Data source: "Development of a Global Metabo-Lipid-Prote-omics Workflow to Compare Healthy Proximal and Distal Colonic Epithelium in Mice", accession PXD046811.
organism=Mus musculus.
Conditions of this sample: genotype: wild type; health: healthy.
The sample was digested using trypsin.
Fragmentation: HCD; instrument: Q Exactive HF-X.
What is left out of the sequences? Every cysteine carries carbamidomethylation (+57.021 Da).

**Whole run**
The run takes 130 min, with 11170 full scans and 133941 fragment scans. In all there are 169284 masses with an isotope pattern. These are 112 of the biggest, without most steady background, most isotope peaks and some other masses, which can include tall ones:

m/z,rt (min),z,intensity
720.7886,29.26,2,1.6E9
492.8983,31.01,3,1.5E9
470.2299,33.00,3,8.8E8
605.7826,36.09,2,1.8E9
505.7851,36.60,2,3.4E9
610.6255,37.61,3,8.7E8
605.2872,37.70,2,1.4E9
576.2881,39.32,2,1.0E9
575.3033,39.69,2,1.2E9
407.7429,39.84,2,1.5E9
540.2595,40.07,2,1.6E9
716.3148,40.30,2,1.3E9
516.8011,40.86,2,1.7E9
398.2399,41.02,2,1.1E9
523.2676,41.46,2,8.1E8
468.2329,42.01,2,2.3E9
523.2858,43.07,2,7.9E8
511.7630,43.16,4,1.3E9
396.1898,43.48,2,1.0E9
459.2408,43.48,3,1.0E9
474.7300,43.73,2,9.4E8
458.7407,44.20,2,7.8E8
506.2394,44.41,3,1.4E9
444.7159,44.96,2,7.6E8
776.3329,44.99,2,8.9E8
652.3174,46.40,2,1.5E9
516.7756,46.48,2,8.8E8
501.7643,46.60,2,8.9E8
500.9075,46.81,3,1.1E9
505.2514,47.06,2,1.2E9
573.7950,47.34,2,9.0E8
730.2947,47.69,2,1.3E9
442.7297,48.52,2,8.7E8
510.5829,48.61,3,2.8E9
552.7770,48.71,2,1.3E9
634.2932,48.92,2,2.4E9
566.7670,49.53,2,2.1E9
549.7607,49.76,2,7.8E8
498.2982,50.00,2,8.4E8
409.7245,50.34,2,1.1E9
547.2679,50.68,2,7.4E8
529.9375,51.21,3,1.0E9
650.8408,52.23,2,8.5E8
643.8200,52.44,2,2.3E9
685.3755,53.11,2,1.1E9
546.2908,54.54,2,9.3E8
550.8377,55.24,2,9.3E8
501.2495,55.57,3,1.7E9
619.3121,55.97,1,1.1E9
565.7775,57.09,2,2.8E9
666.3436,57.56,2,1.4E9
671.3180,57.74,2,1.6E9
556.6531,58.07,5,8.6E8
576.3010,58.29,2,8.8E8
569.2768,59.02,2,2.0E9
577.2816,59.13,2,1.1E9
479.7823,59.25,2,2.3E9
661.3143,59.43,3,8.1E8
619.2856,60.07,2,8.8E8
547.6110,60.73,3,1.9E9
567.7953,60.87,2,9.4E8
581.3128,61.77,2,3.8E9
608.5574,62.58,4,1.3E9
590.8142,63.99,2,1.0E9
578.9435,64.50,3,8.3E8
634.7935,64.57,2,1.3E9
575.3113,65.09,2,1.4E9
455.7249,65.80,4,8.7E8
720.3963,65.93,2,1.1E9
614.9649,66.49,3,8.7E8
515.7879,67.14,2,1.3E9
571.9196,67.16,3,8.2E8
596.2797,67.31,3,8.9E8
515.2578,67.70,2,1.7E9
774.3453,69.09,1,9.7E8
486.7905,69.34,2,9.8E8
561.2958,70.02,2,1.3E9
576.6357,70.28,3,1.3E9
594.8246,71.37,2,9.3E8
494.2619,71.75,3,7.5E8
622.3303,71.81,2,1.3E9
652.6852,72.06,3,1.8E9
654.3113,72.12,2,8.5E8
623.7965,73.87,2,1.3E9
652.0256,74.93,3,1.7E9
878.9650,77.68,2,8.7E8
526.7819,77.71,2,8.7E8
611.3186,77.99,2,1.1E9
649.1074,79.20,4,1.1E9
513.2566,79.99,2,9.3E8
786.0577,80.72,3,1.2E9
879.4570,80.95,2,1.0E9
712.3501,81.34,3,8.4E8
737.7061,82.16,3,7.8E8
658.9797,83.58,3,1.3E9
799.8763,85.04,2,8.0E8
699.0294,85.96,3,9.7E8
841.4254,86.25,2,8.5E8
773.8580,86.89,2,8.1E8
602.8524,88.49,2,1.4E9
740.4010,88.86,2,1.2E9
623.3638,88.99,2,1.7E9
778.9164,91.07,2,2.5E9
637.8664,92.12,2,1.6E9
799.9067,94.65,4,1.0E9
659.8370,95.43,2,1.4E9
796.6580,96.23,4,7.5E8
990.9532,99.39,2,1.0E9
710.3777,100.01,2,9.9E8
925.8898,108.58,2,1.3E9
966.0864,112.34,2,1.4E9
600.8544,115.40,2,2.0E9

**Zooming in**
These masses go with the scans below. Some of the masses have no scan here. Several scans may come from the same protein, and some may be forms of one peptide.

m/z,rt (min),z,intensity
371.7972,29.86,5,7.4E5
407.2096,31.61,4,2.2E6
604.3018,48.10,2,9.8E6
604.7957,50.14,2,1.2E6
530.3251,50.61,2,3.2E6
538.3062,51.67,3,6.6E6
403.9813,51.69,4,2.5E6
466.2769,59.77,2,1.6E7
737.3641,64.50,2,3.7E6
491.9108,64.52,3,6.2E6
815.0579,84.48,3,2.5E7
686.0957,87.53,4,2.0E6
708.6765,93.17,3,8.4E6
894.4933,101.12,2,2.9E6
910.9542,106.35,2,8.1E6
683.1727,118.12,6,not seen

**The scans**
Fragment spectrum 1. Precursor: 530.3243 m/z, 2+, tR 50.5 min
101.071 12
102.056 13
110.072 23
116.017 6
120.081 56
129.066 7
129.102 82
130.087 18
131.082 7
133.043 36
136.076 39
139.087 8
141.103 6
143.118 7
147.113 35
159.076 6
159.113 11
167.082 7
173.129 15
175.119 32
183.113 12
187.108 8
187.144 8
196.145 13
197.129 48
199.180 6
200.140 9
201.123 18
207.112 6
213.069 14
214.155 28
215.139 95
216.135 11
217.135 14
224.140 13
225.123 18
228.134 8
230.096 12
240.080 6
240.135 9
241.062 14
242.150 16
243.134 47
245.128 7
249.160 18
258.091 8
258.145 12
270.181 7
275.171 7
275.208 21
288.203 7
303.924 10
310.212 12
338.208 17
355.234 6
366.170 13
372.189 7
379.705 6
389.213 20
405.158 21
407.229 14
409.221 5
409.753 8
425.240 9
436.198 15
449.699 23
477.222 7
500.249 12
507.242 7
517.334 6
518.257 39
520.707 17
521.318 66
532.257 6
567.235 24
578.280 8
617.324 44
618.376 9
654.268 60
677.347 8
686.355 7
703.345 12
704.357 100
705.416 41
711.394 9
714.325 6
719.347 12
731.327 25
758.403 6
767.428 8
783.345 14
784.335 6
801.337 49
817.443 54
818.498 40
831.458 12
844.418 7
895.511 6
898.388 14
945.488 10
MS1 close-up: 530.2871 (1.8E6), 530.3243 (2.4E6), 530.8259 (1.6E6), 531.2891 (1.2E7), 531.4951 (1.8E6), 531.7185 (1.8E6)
ID: QLLSTLEKK
Chance of being right: 99%
Peak labels: 101.071 a1 | 102.056 imm E | 129.102 y1-H2O | 130.087 y1-NH3 | 147.113 y1 | 214.155 a2 | 224.140 b2-H2O | 225.123 b2-NH3 | 242.150 b2 | 275.208 y2 | 338.208 b3-NH3 | 355.234 b3 | 409.753 y7 2+ | 425.240 b4-NH3 | 517.334 y4 | 521.318 precursor-H2O 2+ | 618.376 y5 | 705.416 y6 | 767.428 b7-H2O | 818.498 y7

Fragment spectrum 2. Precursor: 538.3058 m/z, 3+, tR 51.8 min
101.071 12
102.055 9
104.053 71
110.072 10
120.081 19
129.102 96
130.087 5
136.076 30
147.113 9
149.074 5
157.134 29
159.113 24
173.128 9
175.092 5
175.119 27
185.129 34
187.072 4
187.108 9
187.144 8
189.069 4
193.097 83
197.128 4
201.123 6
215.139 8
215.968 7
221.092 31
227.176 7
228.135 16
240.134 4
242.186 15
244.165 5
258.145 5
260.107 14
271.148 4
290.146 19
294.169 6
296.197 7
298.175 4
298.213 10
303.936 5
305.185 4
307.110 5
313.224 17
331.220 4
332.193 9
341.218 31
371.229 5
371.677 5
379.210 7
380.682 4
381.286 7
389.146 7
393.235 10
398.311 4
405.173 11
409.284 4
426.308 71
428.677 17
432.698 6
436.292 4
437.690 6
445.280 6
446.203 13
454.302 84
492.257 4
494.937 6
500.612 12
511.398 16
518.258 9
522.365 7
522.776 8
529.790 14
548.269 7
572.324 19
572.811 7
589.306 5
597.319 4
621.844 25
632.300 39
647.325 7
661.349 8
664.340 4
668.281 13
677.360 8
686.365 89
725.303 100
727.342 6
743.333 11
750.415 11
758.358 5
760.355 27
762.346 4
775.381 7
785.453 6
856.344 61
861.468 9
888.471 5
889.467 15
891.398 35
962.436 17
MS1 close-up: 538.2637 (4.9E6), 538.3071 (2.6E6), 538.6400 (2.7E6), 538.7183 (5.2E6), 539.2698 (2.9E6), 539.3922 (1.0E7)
ID: LKEVVLQVDEERR
Chance of being right: 90%
Peak labels: 101.071 imm Q | 102.055 imm E | 175.119 y1 | 242.186 b2 | 331.220 y2 | 371.229 b3 | 500.612 y12 3+ | 522.776 y8 2+ | 589.306 y4 | 621.844 y10 2+ | 677.360 y11-H2O 2+ | 686.365 y11 2+ | 750.415 y12 2+
Looks chimeric with: RHVFGESDELIGQK (3+, m/z 538.95): 147.113 y1 | 294.169 b2 | 332.193 y3 | 393.235 b3 | 445.280 y4 | 889.467 y8

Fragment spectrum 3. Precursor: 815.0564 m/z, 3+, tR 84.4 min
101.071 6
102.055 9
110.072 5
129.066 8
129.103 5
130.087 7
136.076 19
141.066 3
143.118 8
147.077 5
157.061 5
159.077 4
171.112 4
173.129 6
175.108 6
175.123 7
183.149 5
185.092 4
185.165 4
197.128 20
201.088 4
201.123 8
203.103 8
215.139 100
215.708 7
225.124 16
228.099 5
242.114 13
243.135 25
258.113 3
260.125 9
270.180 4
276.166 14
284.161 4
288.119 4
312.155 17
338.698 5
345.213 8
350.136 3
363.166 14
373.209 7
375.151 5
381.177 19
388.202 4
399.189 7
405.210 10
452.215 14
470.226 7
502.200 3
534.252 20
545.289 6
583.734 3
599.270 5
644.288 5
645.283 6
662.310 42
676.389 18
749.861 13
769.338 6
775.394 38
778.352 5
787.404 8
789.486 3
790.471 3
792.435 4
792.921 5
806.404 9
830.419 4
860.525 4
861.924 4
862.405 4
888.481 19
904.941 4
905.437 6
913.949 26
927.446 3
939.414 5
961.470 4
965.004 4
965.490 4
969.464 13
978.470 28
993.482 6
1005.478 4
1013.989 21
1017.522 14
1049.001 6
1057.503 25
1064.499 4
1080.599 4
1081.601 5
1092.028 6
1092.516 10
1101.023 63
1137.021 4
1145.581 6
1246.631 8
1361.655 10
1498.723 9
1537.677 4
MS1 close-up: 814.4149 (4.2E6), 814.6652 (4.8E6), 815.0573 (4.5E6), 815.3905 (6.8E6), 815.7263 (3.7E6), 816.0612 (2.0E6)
ID: ELSSAESQLHDTQELLQEETR
Chance of being right: 99%
Peak labels: 101.071 imm Q | 102.055 a1 | 110.072 imm H | 141.066 int SA-H2O | 159.077 int SA | 173.129 int LS-CO | 201.088 int AE | 201.123 int LS | 215.139 a2 | 225.124 b2-H2O | 243.135 b2 | 276.166 y2 | 288.119 int SAE | 312.155 b3-H2O | 375.151 int SSAE | 388.202 y6 2+ | 399.189 b4-H2O | 405.210 y3 | 470.226 b5-H2O | 534.252 y4 | 599.270 b11 2+ | 645.283 y5-NH3 | 662.310 y5 | 749.861 y12 2+ | 769.338 b14-H2O 2+ | 775.394 y6 | 778.352 b14 2+ | 806.404 y13 2+ | 861.924 y14-NH3 2+ | 888.481 y7 | 904.941 y15-H2O 2+ | 905.437 y15-NH3 2+ | 913.949 y15 2+ | 927.446 b9-H2O | 969.464 y16-H2O 2+ | 978.470 y16 2+ | 1005.478 y17-NH3 2+ | 1013.989 y17 2+ | 1017.522 y8 | 1049.001 y18-NH3 2+ | 1057.503 y18 2+ | 1064.499 b10-H2O | 1092.516 y19-NH3 2+ | 1101.023 y19 2+ | 1145.581 y9 | 1246.631 y10 | 1361.655 y11 | 1498.723 y12 | 1537.677 b14-H2O

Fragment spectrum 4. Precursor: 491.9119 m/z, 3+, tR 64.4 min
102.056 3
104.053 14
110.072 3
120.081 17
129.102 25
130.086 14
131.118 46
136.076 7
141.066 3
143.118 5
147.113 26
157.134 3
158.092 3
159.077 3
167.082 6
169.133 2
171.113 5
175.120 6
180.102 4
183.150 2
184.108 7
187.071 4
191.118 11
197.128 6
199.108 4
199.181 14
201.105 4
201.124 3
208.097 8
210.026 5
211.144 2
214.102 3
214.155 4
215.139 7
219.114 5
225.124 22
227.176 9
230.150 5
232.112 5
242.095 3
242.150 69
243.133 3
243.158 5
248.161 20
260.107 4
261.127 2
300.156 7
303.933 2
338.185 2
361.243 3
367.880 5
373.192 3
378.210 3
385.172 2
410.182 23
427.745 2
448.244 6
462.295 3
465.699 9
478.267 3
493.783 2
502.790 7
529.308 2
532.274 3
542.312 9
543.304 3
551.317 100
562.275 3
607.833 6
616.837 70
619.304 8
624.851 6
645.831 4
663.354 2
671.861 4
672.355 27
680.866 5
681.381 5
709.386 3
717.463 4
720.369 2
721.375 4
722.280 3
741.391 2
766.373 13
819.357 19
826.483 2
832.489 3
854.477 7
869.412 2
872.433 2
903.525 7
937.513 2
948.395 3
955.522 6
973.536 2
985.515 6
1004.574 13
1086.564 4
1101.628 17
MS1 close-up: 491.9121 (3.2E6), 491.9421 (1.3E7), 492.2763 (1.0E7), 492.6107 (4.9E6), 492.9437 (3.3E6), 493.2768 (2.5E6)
ID: ADLLLEPCSHYR
Chance of being right: 90%
Peak labels: 102.056 imm E | 110.072 imm H | 136.076 imm Y | 158.092 y1-NH3 | 159.077 a2 | 175.120 y1 | 187.071 b2 | 300.156 b3 | 338.185 y2 | 410.182 y6 2+ | 465.699 y7-H2O 2+ | 562.275 y4 | 819.357 y6 | 948.395 y7
Looks chimeric with: LQMPTADRVTLTK (3+, m/z 491.94): 147.113 y1 | 242.150 b2 | 248.161 y2 | 361.243 y3 | 373.192 b3 | 462.295 y4 | 717.463 y6 | 832.489 y7 | 903.525 y8 | 1004.574 y9 | 1101.628 y10

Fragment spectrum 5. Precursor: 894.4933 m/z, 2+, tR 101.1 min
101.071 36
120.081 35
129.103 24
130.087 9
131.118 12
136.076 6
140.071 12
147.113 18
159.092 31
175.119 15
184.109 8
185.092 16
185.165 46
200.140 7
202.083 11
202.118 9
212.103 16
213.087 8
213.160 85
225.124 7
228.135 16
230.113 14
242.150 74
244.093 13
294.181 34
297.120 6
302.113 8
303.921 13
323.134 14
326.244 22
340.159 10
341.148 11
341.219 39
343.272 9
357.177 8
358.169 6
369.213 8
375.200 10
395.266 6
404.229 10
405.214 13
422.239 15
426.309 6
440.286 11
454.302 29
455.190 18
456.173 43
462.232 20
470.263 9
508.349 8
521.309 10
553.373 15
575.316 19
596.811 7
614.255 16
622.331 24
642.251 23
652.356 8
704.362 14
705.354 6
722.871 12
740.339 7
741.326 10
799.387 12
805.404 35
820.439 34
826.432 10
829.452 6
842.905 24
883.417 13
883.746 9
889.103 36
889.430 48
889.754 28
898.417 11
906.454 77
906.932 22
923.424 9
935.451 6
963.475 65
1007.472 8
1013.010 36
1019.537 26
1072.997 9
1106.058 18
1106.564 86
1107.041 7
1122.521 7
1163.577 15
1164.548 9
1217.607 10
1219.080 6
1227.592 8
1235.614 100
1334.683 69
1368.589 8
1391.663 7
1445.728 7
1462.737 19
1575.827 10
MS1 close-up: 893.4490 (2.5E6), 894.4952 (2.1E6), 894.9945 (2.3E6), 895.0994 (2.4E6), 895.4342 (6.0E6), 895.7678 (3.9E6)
ID: LVLQVESLTTELSAER
Chance of being right: 99%
Peak labels: 101.071 imm Q | 175.119 y1 | 185.165 a2 | 213.160 b2 | 326.244 b3 | 341.219 int VLQ | 357.177 int QVE | 358.169 y3-NH3 | 375.200 y3 | 426.309 a4 | 440.286 int VLQV | 454.302 b4 | 462.232 y4 | 470.263 int LQVE | 553.373 b5 | 575.316 y5 | 704.362 y6 | 722.871 y13-H2O 2+ | 805.404 y7 | 889.430 y8-NH3 | 906.454 y8 | 1019.537 y9 | 1106.564 y10 | 1217.607 y11-H2O | 1235.614 y11 | 1334.683 y12 | 1462.737 y13 | 1575.827 y14

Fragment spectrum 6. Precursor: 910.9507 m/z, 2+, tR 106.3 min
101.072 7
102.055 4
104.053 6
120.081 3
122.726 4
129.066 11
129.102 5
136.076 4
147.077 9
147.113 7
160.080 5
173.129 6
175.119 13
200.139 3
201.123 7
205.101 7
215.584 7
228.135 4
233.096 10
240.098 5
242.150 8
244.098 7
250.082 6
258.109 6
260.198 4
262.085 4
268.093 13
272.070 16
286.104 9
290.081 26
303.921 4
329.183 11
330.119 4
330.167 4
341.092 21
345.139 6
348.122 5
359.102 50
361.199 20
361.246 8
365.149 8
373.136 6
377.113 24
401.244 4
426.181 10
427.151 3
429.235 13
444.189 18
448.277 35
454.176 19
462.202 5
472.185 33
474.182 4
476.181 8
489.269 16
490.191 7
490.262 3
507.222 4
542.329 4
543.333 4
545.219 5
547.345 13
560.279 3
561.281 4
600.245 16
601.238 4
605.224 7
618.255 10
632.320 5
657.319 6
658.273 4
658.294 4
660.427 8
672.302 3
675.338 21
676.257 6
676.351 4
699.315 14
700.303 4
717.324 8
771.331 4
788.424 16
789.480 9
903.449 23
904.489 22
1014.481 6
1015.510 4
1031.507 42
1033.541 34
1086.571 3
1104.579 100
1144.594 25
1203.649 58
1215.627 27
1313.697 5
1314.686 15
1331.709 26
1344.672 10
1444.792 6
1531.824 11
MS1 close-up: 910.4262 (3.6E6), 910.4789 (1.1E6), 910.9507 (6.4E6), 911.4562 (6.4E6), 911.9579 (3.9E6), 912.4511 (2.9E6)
ID: ECSLQVAEDELVSTLK
Chance of being right: 99%
Peak labels: 101.072 imm Q | 102.055 a1 | 129.102 y1-H2O | 147.113 y1 | 173.129 int SL-CO | 200.139 int QV-CO | 201.123 int SL | 228.135 int QV | 242.150 int LQ | 260.198 y2 | 262.085 a2 | 272.070 b2-H2O | 290.081 b2 | 329.183 int SLQ | 359.102 b3-H2O | 361.246 y3 | 377.113 b3 | 429.235 int ELVS | 448.277 y4 | 472.185 b4-H2O | 547.345 y5 | 600.245 b5-H2O | 618.255 b5 | 660.427 y6 | 699.315 b6-H2O | 700.303 b6-NH3 | 717.324 b6 | 771.331 b7-NH3 | 789.480 y7 | 1033.541 y9 | 1086.571 y10-H2O | 1104.579 y10 | 1203.649 y11 | 1313.697 y12-H2O | 1314.686 y12-NH3 | 1331.709 y12 | 1444.792 y13 | 1531.824 y14
Looks chimeric with: MTDQEAIQDLWQWR (2+, m/z 910.43): 175.119 y1 | 233.096 b2 | 348.122 b3 | 361.199 y2 | 476.181 b4 | 605.224 b5 | 675.338 y4 | 676.257 b6 | 788.424 y5 | 903.449 y6 | 1031.507 y7 | 1144.594 y8 | 1215.627 y9 | 1344.672 y10

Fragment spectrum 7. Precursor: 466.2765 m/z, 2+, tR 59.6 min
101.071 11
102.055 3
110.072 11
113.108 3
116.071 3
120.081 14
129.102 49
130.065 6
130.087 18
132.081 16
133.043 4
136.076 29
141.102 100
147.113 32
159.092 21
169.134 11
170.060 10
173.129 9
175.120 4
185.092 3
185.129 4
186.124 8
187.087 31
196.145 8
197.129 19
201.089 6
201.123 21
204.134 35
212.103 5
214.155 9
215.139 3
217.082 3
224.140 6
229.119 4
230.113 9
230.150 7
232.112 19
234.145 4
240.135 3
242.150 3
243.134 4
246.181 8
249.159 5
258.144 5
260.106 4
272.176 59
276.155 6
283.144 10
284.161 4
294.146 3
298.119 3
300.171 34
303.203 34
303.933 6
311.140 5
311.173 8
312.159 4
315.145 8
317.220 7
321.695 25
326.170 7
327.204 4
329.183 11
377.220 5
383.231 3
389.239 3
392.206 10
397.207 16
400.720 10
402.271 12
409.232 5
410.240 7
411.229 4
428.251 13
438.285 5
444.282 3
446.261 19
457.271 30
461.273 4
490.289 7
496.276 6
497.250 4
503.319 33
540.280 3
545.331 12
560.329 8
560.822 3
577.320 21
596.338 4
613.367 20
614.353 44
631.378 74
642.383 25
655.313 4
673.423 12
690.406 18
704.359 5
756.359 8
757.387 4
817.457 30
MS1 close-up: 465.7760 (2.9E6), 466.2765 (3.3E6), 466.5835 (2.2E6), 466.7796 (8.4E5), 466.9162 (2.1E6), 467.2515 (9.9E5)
Against scan 1, the neutral mass is about 128.10 Da lighter. Shared peaks include that scan's b2 and y1. Moved by the same mass: scan 1's y4 to 389.239 (y3 here), y5 to 490.289 (y4 here), y6 to 577.320 (y5 here), y7 to 690.406 (y6 here).
ID: QLLSTLEK
Chance of being right: 90%
Peak labels: 101.071 a1 | 102.055 imm E | 129.102 y1-H2O | 130.087 y1-NH3 | 147.113 y1 | 214.155 a2 | 224.140 b2-H2O | 242.150 b2 | 258.144 y2-H2O | 276.155 y2 | 389.239 y3 | 457.271 precursor-H2O 2+ | 490.289 y4 | 577.320 y5 | 690.406 y6
Looks chimeric with: LWQTVVGK (2+, m/z 465.78): 204.134 y2 | 300.171 b2 | 303.203 y3 | 402.271 y4 | 503.319 y5 | 631.378 y6 | 817.457 y7

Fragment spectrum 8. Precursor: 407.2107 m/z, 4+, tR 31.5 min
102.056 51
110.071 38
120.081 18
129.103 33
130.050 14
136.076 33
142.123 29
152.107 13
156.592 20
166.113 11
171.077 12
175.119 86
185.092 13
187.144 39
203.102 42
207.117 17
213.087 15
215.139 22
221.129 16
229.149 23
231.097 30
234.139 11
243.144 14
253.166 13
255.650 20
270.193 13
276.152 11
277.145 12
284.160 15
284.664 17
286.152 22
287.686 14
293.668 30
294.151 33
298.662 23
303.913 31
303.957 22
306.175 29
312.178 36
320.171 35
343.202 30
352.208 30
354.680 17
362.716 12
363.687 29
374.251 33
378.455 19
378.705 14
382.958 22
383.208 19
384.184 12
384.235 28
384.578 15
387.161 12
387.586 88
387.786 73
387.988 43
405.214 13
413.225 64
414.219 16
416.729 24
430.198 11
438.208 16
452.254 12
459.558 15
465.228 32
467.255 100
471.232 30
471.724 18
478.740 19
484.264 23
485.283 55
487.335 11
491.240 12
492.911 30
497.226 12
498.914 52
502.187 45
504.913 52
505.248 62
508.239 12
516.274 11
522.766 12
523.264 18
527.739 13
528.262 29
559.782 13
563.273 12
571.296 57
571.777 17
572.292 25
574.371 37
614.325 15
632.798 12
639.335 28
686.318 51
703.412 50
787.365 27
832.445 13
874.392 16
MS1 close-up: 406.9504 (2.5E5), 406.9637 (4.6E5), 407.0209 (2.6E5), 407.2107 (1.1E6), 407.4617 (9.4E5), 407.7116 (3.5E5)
ID: LTFRPHSTDSATHR
Chance of being right: 99%
Peak labels: 110.071 imm H | 120.081 imm F | 156.592 y2 2+ | 175.119 y1 | 187.144 a2 | 207.117 y3 2+ | 215.139 b2 | 277.145 y5-H2O 2+ | 286.152 y5 2+ | 312.178 y2 | 413.225 y3 | 471.232 y12 3+ | 484.264 y4 | 497.226 y9-H2O 2+ | 504.913 y13 3+ | 505.248 y13 3+ iso1 | 528.262 b9 2+ | 563.273 b10-NH3 2+ | 571.296 y5 | 571.777 b10 2+ | 686.318 y6 | 787.365 y7 | 874.392 y8

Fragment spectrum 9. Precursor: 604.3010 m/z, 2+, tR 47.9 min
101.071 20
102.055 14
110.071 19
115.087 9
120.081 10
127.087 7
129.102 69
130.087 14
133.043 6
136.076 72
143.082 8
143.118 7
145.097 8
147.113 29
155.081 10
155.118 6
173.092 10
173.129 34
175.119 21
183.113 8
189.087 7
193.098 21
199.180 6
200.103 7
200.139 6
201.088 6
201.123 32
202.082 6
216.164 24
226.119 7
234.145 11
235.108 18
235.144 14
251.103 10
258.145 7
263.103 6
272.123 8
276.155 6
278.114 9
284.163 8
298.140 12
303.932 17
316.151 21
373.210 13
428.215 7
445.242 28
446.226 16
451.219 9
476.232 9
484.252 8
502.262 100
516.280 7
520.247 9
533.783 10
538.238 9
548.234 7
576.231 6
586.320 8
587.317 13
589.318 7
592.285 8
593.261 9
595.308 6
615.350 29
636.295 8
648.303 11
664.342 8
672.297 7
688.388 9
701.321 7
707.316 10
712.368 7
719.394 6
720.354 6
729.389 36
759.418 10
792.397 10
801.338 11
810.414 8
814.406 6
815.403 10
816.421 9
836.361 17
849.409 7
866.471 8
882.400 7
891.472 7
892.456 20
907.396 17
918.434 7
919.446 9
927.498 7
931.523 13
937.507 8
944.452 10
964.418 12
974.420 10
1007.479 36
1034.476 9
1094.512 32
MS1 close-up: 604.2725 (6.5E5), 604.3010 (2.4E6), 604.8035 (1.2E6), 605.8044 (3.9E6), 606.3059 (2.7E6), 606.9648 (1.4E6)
ID: LSDYNIGPNSK
Chance of being right: 99%
Peak labels: 129.102 y1-H2O | 130.087 y1-NH3 | 136.076 imm Y | 147.113 y1 | 173.129 a2 | 183.113 b2-H2O | 201.123 b2 | 234.145 y2 | 298.140 b3-H2O | 316.151 b3 | 428.215 y4-NH3 | 445.242 y4 | 484.252 y5-H2O | 502.262 y5 | 576.231 b5-NH3 | 593.261 b5 | 615.350 y6 | 712.368 y7-NH3 | 729.389 y7 | 892.456 y8 | 1007.479 y9 | 1094.512 y10

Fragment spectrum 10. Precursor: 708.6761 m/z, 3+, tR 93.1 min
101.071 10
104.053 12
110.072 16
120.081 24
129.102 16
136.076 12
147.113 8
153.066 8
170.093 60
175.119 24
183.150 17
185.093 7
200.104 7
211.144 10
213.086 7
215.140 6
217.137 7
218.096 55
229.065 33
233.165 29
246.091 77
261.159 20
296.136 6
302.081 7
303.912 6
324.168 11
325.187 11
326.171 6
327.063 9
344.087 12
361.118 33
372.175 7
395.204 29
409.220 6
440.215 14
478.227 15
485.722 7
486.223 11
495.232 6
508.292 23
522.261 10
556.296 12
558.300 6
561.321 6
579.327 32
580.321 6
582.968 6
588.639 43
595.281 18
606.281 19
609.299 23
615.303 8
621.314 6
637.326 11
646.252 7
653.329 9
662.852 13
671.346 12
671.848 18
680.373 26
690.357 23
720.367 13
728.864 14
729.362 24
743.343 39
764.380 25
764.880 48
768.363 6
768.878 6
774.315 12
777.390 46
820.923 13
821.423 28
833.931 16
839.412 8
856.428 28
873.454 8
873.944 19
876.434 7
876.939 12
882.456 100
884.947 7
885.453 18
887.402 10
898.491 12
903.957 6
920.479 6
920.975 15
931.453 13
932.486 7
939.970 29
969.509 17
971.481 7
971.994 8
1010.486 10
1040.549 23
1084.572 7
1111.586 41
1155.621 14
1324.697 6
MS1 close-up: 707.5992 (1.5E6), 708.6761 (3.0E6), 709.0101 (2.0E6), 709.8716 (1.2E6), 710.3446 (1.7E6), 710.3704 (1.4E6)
ID: NMDPLNDNVAALLHQSTDR
Chance of being right: 99%
Peak labels: 101.071 imm Q | 104.053 imm M | 110.072 imm H | 175.119 y1 | 183.150 int PL-CO | 185.093 int DP-CO | 211.144 int PL | 213.086 int DP | 218.096 a2 | 229.065 b2-NH3 | 246.091 b2 | 325.187 int PLN | 326.171 int DPL | 361.118 b3 | 372.175 y6 2+ | 440.215 int DPLN | 478.227 y4 | 556.296 y10 2+ | 588.639 y16 3+ | 606.281 y5 | 653.329 int PLNDNV | 662.852 y12 2+ | 720.367 y13 2+ | 743.343 y6 | 768.878 y14-NH3 2+ | 777.390 y14 2+ | 833.931 y15 2+ | 856.428 y7 | 873.454 y16-H2O 2+ | 873.944 y16-NH3 2+ | 882.456 y16 2+ | 931.453 y17-NH3 2+ | 939.970 y17 2+ | 969.509 y8 | 1040.549 y9 | 1111.586 y10 | 1324.697 y12

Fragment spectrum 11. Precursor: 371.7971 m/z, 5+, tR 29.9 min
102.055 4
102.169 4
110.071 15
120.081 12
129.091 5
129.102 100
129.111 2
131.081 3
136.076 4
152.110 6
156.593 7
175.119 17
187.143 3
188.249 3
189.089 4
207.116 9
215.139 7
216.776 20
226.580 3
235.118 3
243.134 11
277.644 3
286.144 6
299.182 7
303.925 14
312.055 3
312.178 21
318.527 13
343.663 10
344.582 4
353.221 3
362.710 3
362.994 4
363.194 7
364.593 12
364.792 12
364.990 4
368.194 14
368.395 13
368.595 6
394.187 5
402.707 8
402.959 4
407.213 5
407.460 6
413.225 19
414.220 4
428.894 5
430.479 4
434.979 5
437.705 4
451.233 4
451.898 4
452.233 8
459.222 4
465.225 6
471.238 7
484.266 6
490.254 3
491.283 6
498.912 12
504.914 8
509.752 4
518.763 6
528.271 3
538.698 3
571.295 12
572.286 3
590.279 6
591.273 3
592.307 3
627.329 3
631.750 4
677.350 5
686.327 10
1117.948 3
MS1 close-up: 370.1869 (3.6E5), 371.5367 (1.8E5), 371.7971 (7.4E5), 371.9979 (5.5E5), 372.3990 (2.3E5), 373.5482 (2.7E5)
Relative to scan 8, the neutral mass is about 229.14 Da heavier. Shared peaks include scan 8's y2 2+, y3, y3 2+, y4, y5, y6, y12 3+ and y13 3+.
ID: TKLTFRPHSTDSATHR
Chance of being right: 98%
Peak labels: 110.071 imm H | 120.081 imm F | 156.593 y2 2+ | 175.119 y1 | 207.116 y3 2+ | 312.178 y2 | 343.663 y6 2+ | 368.194 precursor-H2O 5+ | 368.395 precursor-NH3 5+ | 368.595 precursor-NH3 5+ iso1 | 394.187 y7 2+ | 413.225 y3 | 428.894 b11 3+ | 437.705 y8 2+ | 471.238 y12 3+ | 484.266 y4 | 491.283 b8 2+ | 504.914 y13 3+ | 571.295 y5 | 677.350 b12-H2O 2+ | 686.327 y6

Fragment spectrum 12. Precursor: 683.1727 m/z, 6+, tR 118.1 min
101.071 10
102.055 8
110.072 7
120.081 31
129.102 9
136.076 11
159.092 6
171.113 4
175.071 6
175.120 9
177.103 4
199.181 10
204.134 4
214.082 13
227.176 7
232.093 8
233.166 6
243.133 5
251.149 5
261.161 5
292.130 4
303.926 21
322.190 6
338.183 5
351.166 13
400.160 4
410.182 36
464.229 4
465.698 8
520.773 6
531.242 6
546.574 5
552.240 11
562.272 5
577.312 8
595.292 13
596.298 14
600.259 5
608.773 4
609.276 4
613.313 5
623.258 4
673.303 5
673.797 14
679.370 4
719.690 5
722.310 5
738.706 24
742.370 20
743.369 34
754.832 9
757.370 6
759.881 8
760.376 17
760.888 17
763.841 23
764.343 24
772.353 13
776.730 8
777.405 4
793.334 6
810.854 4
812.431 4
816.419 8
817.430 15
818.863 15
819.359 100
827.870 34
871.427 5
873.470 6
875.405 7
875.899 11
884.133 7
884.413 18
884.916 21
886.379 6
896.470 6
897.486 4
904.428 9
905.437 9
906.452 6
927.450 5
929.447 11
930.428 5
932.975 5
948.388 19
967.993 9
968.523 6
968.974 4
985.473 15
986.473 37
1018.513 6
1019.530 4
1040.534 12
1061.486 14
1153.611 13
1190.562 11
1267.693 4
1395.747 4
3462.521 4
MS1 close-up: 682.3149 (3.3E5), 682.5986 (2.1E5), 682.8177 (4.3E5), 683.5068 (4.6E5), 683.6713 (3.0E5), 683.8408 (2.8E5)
Against scan 4, this peptide measures about 2620.28 Da heavier. The peaks in common include that scan's y1, y2, y4, y6, y6 2+ and y7.
ID: QAKDECSFHIFYQLLGGAGEQLKADLLLEPCSHYR
Chance of being right: 90%
Peak labels: 101.071 a1 | 102.055 imm E | 110.072 imm H | 120.081 imm F | 136.076 imm Y | 171.113 int LG | 175.120 y1 | 199.181 int LL-CO | 227.176 int LL | 233.166 int IF-CO | 243.133 int LE | 251.149 int HI | 261.161 int IF | 292.130 int YQ | 338.183 y2 | 410.182 y6 2+ | 465.698 y7-H2O 2+ | 531.242 y8 2+ | 552.240 b9 2+ | 562.272 y4 | 600.259 b10-NH3 2+ | 608.773 b10 2+ | 609.276 b10 2+ iso1 | 673.303 b11-H2O 2+ | 673.797 b11-NH3 2+ | 719.690 y19 3+ | 722.310 y5 | 738.706 y20 3+ | 754.832 b12-H2O 2+ | 763.841 b12 2+ | 764.343 b12 2+ iso1 | 818.863 b13-H2O 2+ | 819.359 y6 | 827.870 b13 2+ | 875.405 b14-H2O 2+ | 875.899 b14-NH3 2+ | 884.413 b14 2+ | 884.916 b14 2+ iso1 | 948.388 y7 | 1061.486 y8 | 1190.562 b21 2+

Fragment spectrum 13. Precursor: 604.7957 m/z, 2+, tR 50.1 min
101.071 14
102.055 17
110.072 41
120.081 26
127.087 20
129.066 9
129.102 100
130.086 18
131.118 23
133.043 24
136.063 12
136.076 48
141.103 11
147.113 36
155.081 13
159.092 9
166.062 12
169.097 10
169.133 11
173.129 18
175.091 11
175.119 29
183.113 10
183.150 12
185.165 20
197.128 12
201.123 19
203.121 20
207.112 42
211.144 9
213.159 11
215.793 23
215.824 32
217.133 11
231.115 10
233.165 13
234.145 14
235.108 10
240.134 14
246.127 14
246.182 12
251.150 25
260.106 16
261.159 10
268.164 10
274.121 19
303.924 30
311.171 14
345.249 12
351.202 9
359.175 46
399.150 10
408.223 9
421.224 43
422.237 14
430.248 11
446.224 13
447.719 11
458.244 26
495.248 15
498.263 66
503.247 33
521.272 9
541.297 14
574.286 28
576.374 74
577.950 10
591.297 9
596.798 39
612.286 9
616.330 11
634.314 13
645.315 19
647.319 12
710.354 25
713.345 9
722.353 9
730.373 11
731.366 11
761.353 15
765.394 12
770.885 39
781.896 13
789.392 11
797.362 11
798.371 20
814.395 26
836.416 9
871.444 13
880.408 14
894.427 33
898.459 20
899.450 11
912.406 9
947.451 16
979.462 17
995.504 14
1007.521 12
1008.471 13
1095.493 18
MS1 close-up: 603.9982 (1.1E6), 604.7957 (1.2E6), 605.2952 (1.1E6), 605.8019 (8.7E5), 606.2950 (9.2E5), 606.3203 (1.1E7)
Compared with scan 9, this peptide measures about 0.99 Da heavier. Recurring here: that scan's b2, y1 and y2. Shifted by that mass: scan 9's y4 to 446.224, y5 to 503.247, y6 to 616.330, y7 to 730.373, y9 to 1008.471.
ID: LSDYNIGPN[Deamidated]SK
Chance of being right: 90%
Peak labels: 129.102 y1-H2O | 130.086 y1-NH3 | 136.076 imm Y | 147.113 y1 | 173.129 a2 | 183.113 b2-H2O | 201.123 b2 | 234.145 y2 | 446.224 y4 | 503.247 y5 | 616.330 y6 | 713.345 y7-NH3 | 730.373 y7 | 1008.471 y9 | 1095.493 y10

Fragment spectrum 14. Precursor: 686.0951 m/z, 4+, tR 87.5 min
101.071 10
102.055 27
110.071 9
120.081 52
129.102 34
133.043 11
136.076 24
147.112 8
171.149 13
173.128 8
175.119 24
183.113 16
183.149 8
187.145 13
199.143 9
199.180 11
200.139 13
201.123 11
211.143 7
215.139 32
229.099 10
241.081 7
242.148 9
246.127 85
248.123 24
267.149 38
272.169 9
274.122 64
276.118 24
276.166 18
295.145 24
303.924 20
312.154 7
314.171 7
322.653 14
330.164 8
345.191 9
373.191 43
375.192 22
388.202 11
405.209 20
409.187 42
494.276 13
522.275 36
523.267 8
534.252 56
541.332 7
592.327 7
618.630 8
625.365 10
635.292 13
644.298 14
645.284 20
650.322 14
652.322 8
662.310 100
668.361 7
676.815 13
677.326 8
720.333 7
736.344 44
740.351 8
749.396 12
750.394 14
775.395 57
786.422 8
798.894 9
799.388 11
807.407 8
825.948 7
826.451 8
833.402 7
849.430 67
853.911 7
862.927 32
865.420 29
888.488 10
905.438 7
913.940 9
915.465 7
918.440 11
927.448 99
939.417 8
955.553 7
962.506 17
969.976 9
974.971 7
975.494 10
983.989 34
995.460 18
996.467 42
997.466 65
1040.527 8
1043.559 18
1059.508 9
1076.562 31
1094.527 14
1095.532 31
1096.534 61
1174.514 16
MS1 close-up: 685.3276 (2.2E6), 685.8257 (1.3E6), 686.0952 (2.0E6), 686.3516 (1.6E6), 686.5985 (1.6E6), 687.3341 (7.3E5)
Against scan 3, the neutral mass is about 298.20 Da heavier. Recurring here: that scan's y2, y3, y4, y5, y6, y6 2+, y7 and y15 2+. Shifted by that mass, divided by the ion's charge: scan 3's b2 to 541.332 (b5 here), b14 2+ to 927.448 (b17 2+ here).
ID: LGKELSSAESQLHDTQELLQEETR
Chance of being right: 99%
Peak labels: 101.071 imm Q | 102.055 imm E | 110.071 imm H | 175.119 y1 | 276.166 y2 | 312.154 int ELS-H2O | 322.653 y5-H2O 2+ | 330.164 int ELS | 388.202 y6 2+ | 405.209 y3 | 534.252 y4 | 541.332 b5 | 618.630 b17 3+ | 644.298 y5-H2O | 645.284 y5-NH3 | 662.310 y5 | 775.395 y6 | 786.422 b8 | 798.894 b15 2+ | 799.388 b15 2+ iso1 | 853.911 b16-H2O 2+ | 862.927 b16 2+ | 888.488 y7 | 905.438 y15-NH3 2+ | 913.940 y15 2+ | 915.465 b9 | 918.440 b17-H2O 2+ | 927.448 b17 2+ | 974.971 b18-H2O 2+ | 983.989 b18 2+ | 1040.527 b19 2+

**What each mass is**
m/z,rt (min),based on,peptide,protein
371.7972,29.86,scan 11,TKLTFRPHSTDSATHR,Leo1
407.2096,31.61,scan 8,LTFRPHSTDSATHR,Leo1
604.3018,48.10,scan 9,LSDYNIGPNSK,Ubl4a
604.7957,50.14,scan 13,LSDYNIGPN[Deamidated]SK,Ubl4a
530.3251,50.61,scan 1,QLLSTLEKK,Myh14
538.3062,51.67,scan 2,LKEVVLQVDEERR,Myh14
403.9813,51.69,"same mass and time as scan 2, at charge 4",LKEVVLQVDEERR,Myh14
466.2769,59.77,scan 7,QLLSTLEK,Myh14
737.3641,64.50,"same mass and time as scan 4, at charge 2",ADLLLEPCSHYR,Myh14
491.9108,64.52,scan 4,ADLLLEPCSHYR,Myh14
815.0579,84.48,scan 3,ELSSAESQLHDTQELLQEETR,Myh14
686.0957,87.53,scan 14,LGKELSSAESQLHDTQELLQEETR,Myh14
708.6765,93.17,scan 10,NMDPLNDNVAALLHQSTDR,Myh14
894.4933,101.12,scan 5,LVLQVESLTTELSAER,Myh14
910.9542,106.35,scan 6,ECSLQVAEDELVSTLK,Ubl4a
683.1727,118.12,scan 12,QAKDECSFHIFYQLLGGAGEQLKADLLLEPCSHYR,Myh14

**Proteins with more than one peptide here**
- Scans 1, 2, 3, 4, 5, 7, 10, 12 and 14: 9 peptides of Myosin-14 (Myh14, Q6URW6). These scans cover residues 298-332, 618-636, 1327-1350, 1462-1470, 1783-1798 and 1872-1884 of its 2000 residues.
- Scans 6, 9 and 13: 2 peptides of Ubiquitin-like protein 4A (Ubl4a, P21126). These scans cover residues 12-27 and 56-66 of its 157 residues.
- Scans 8 and 11: 2 peptides of RNA polymerase-associated protein LEO1 (Leo1, Q5XJE5). These scans cover residues 488-503 of its 667 residues.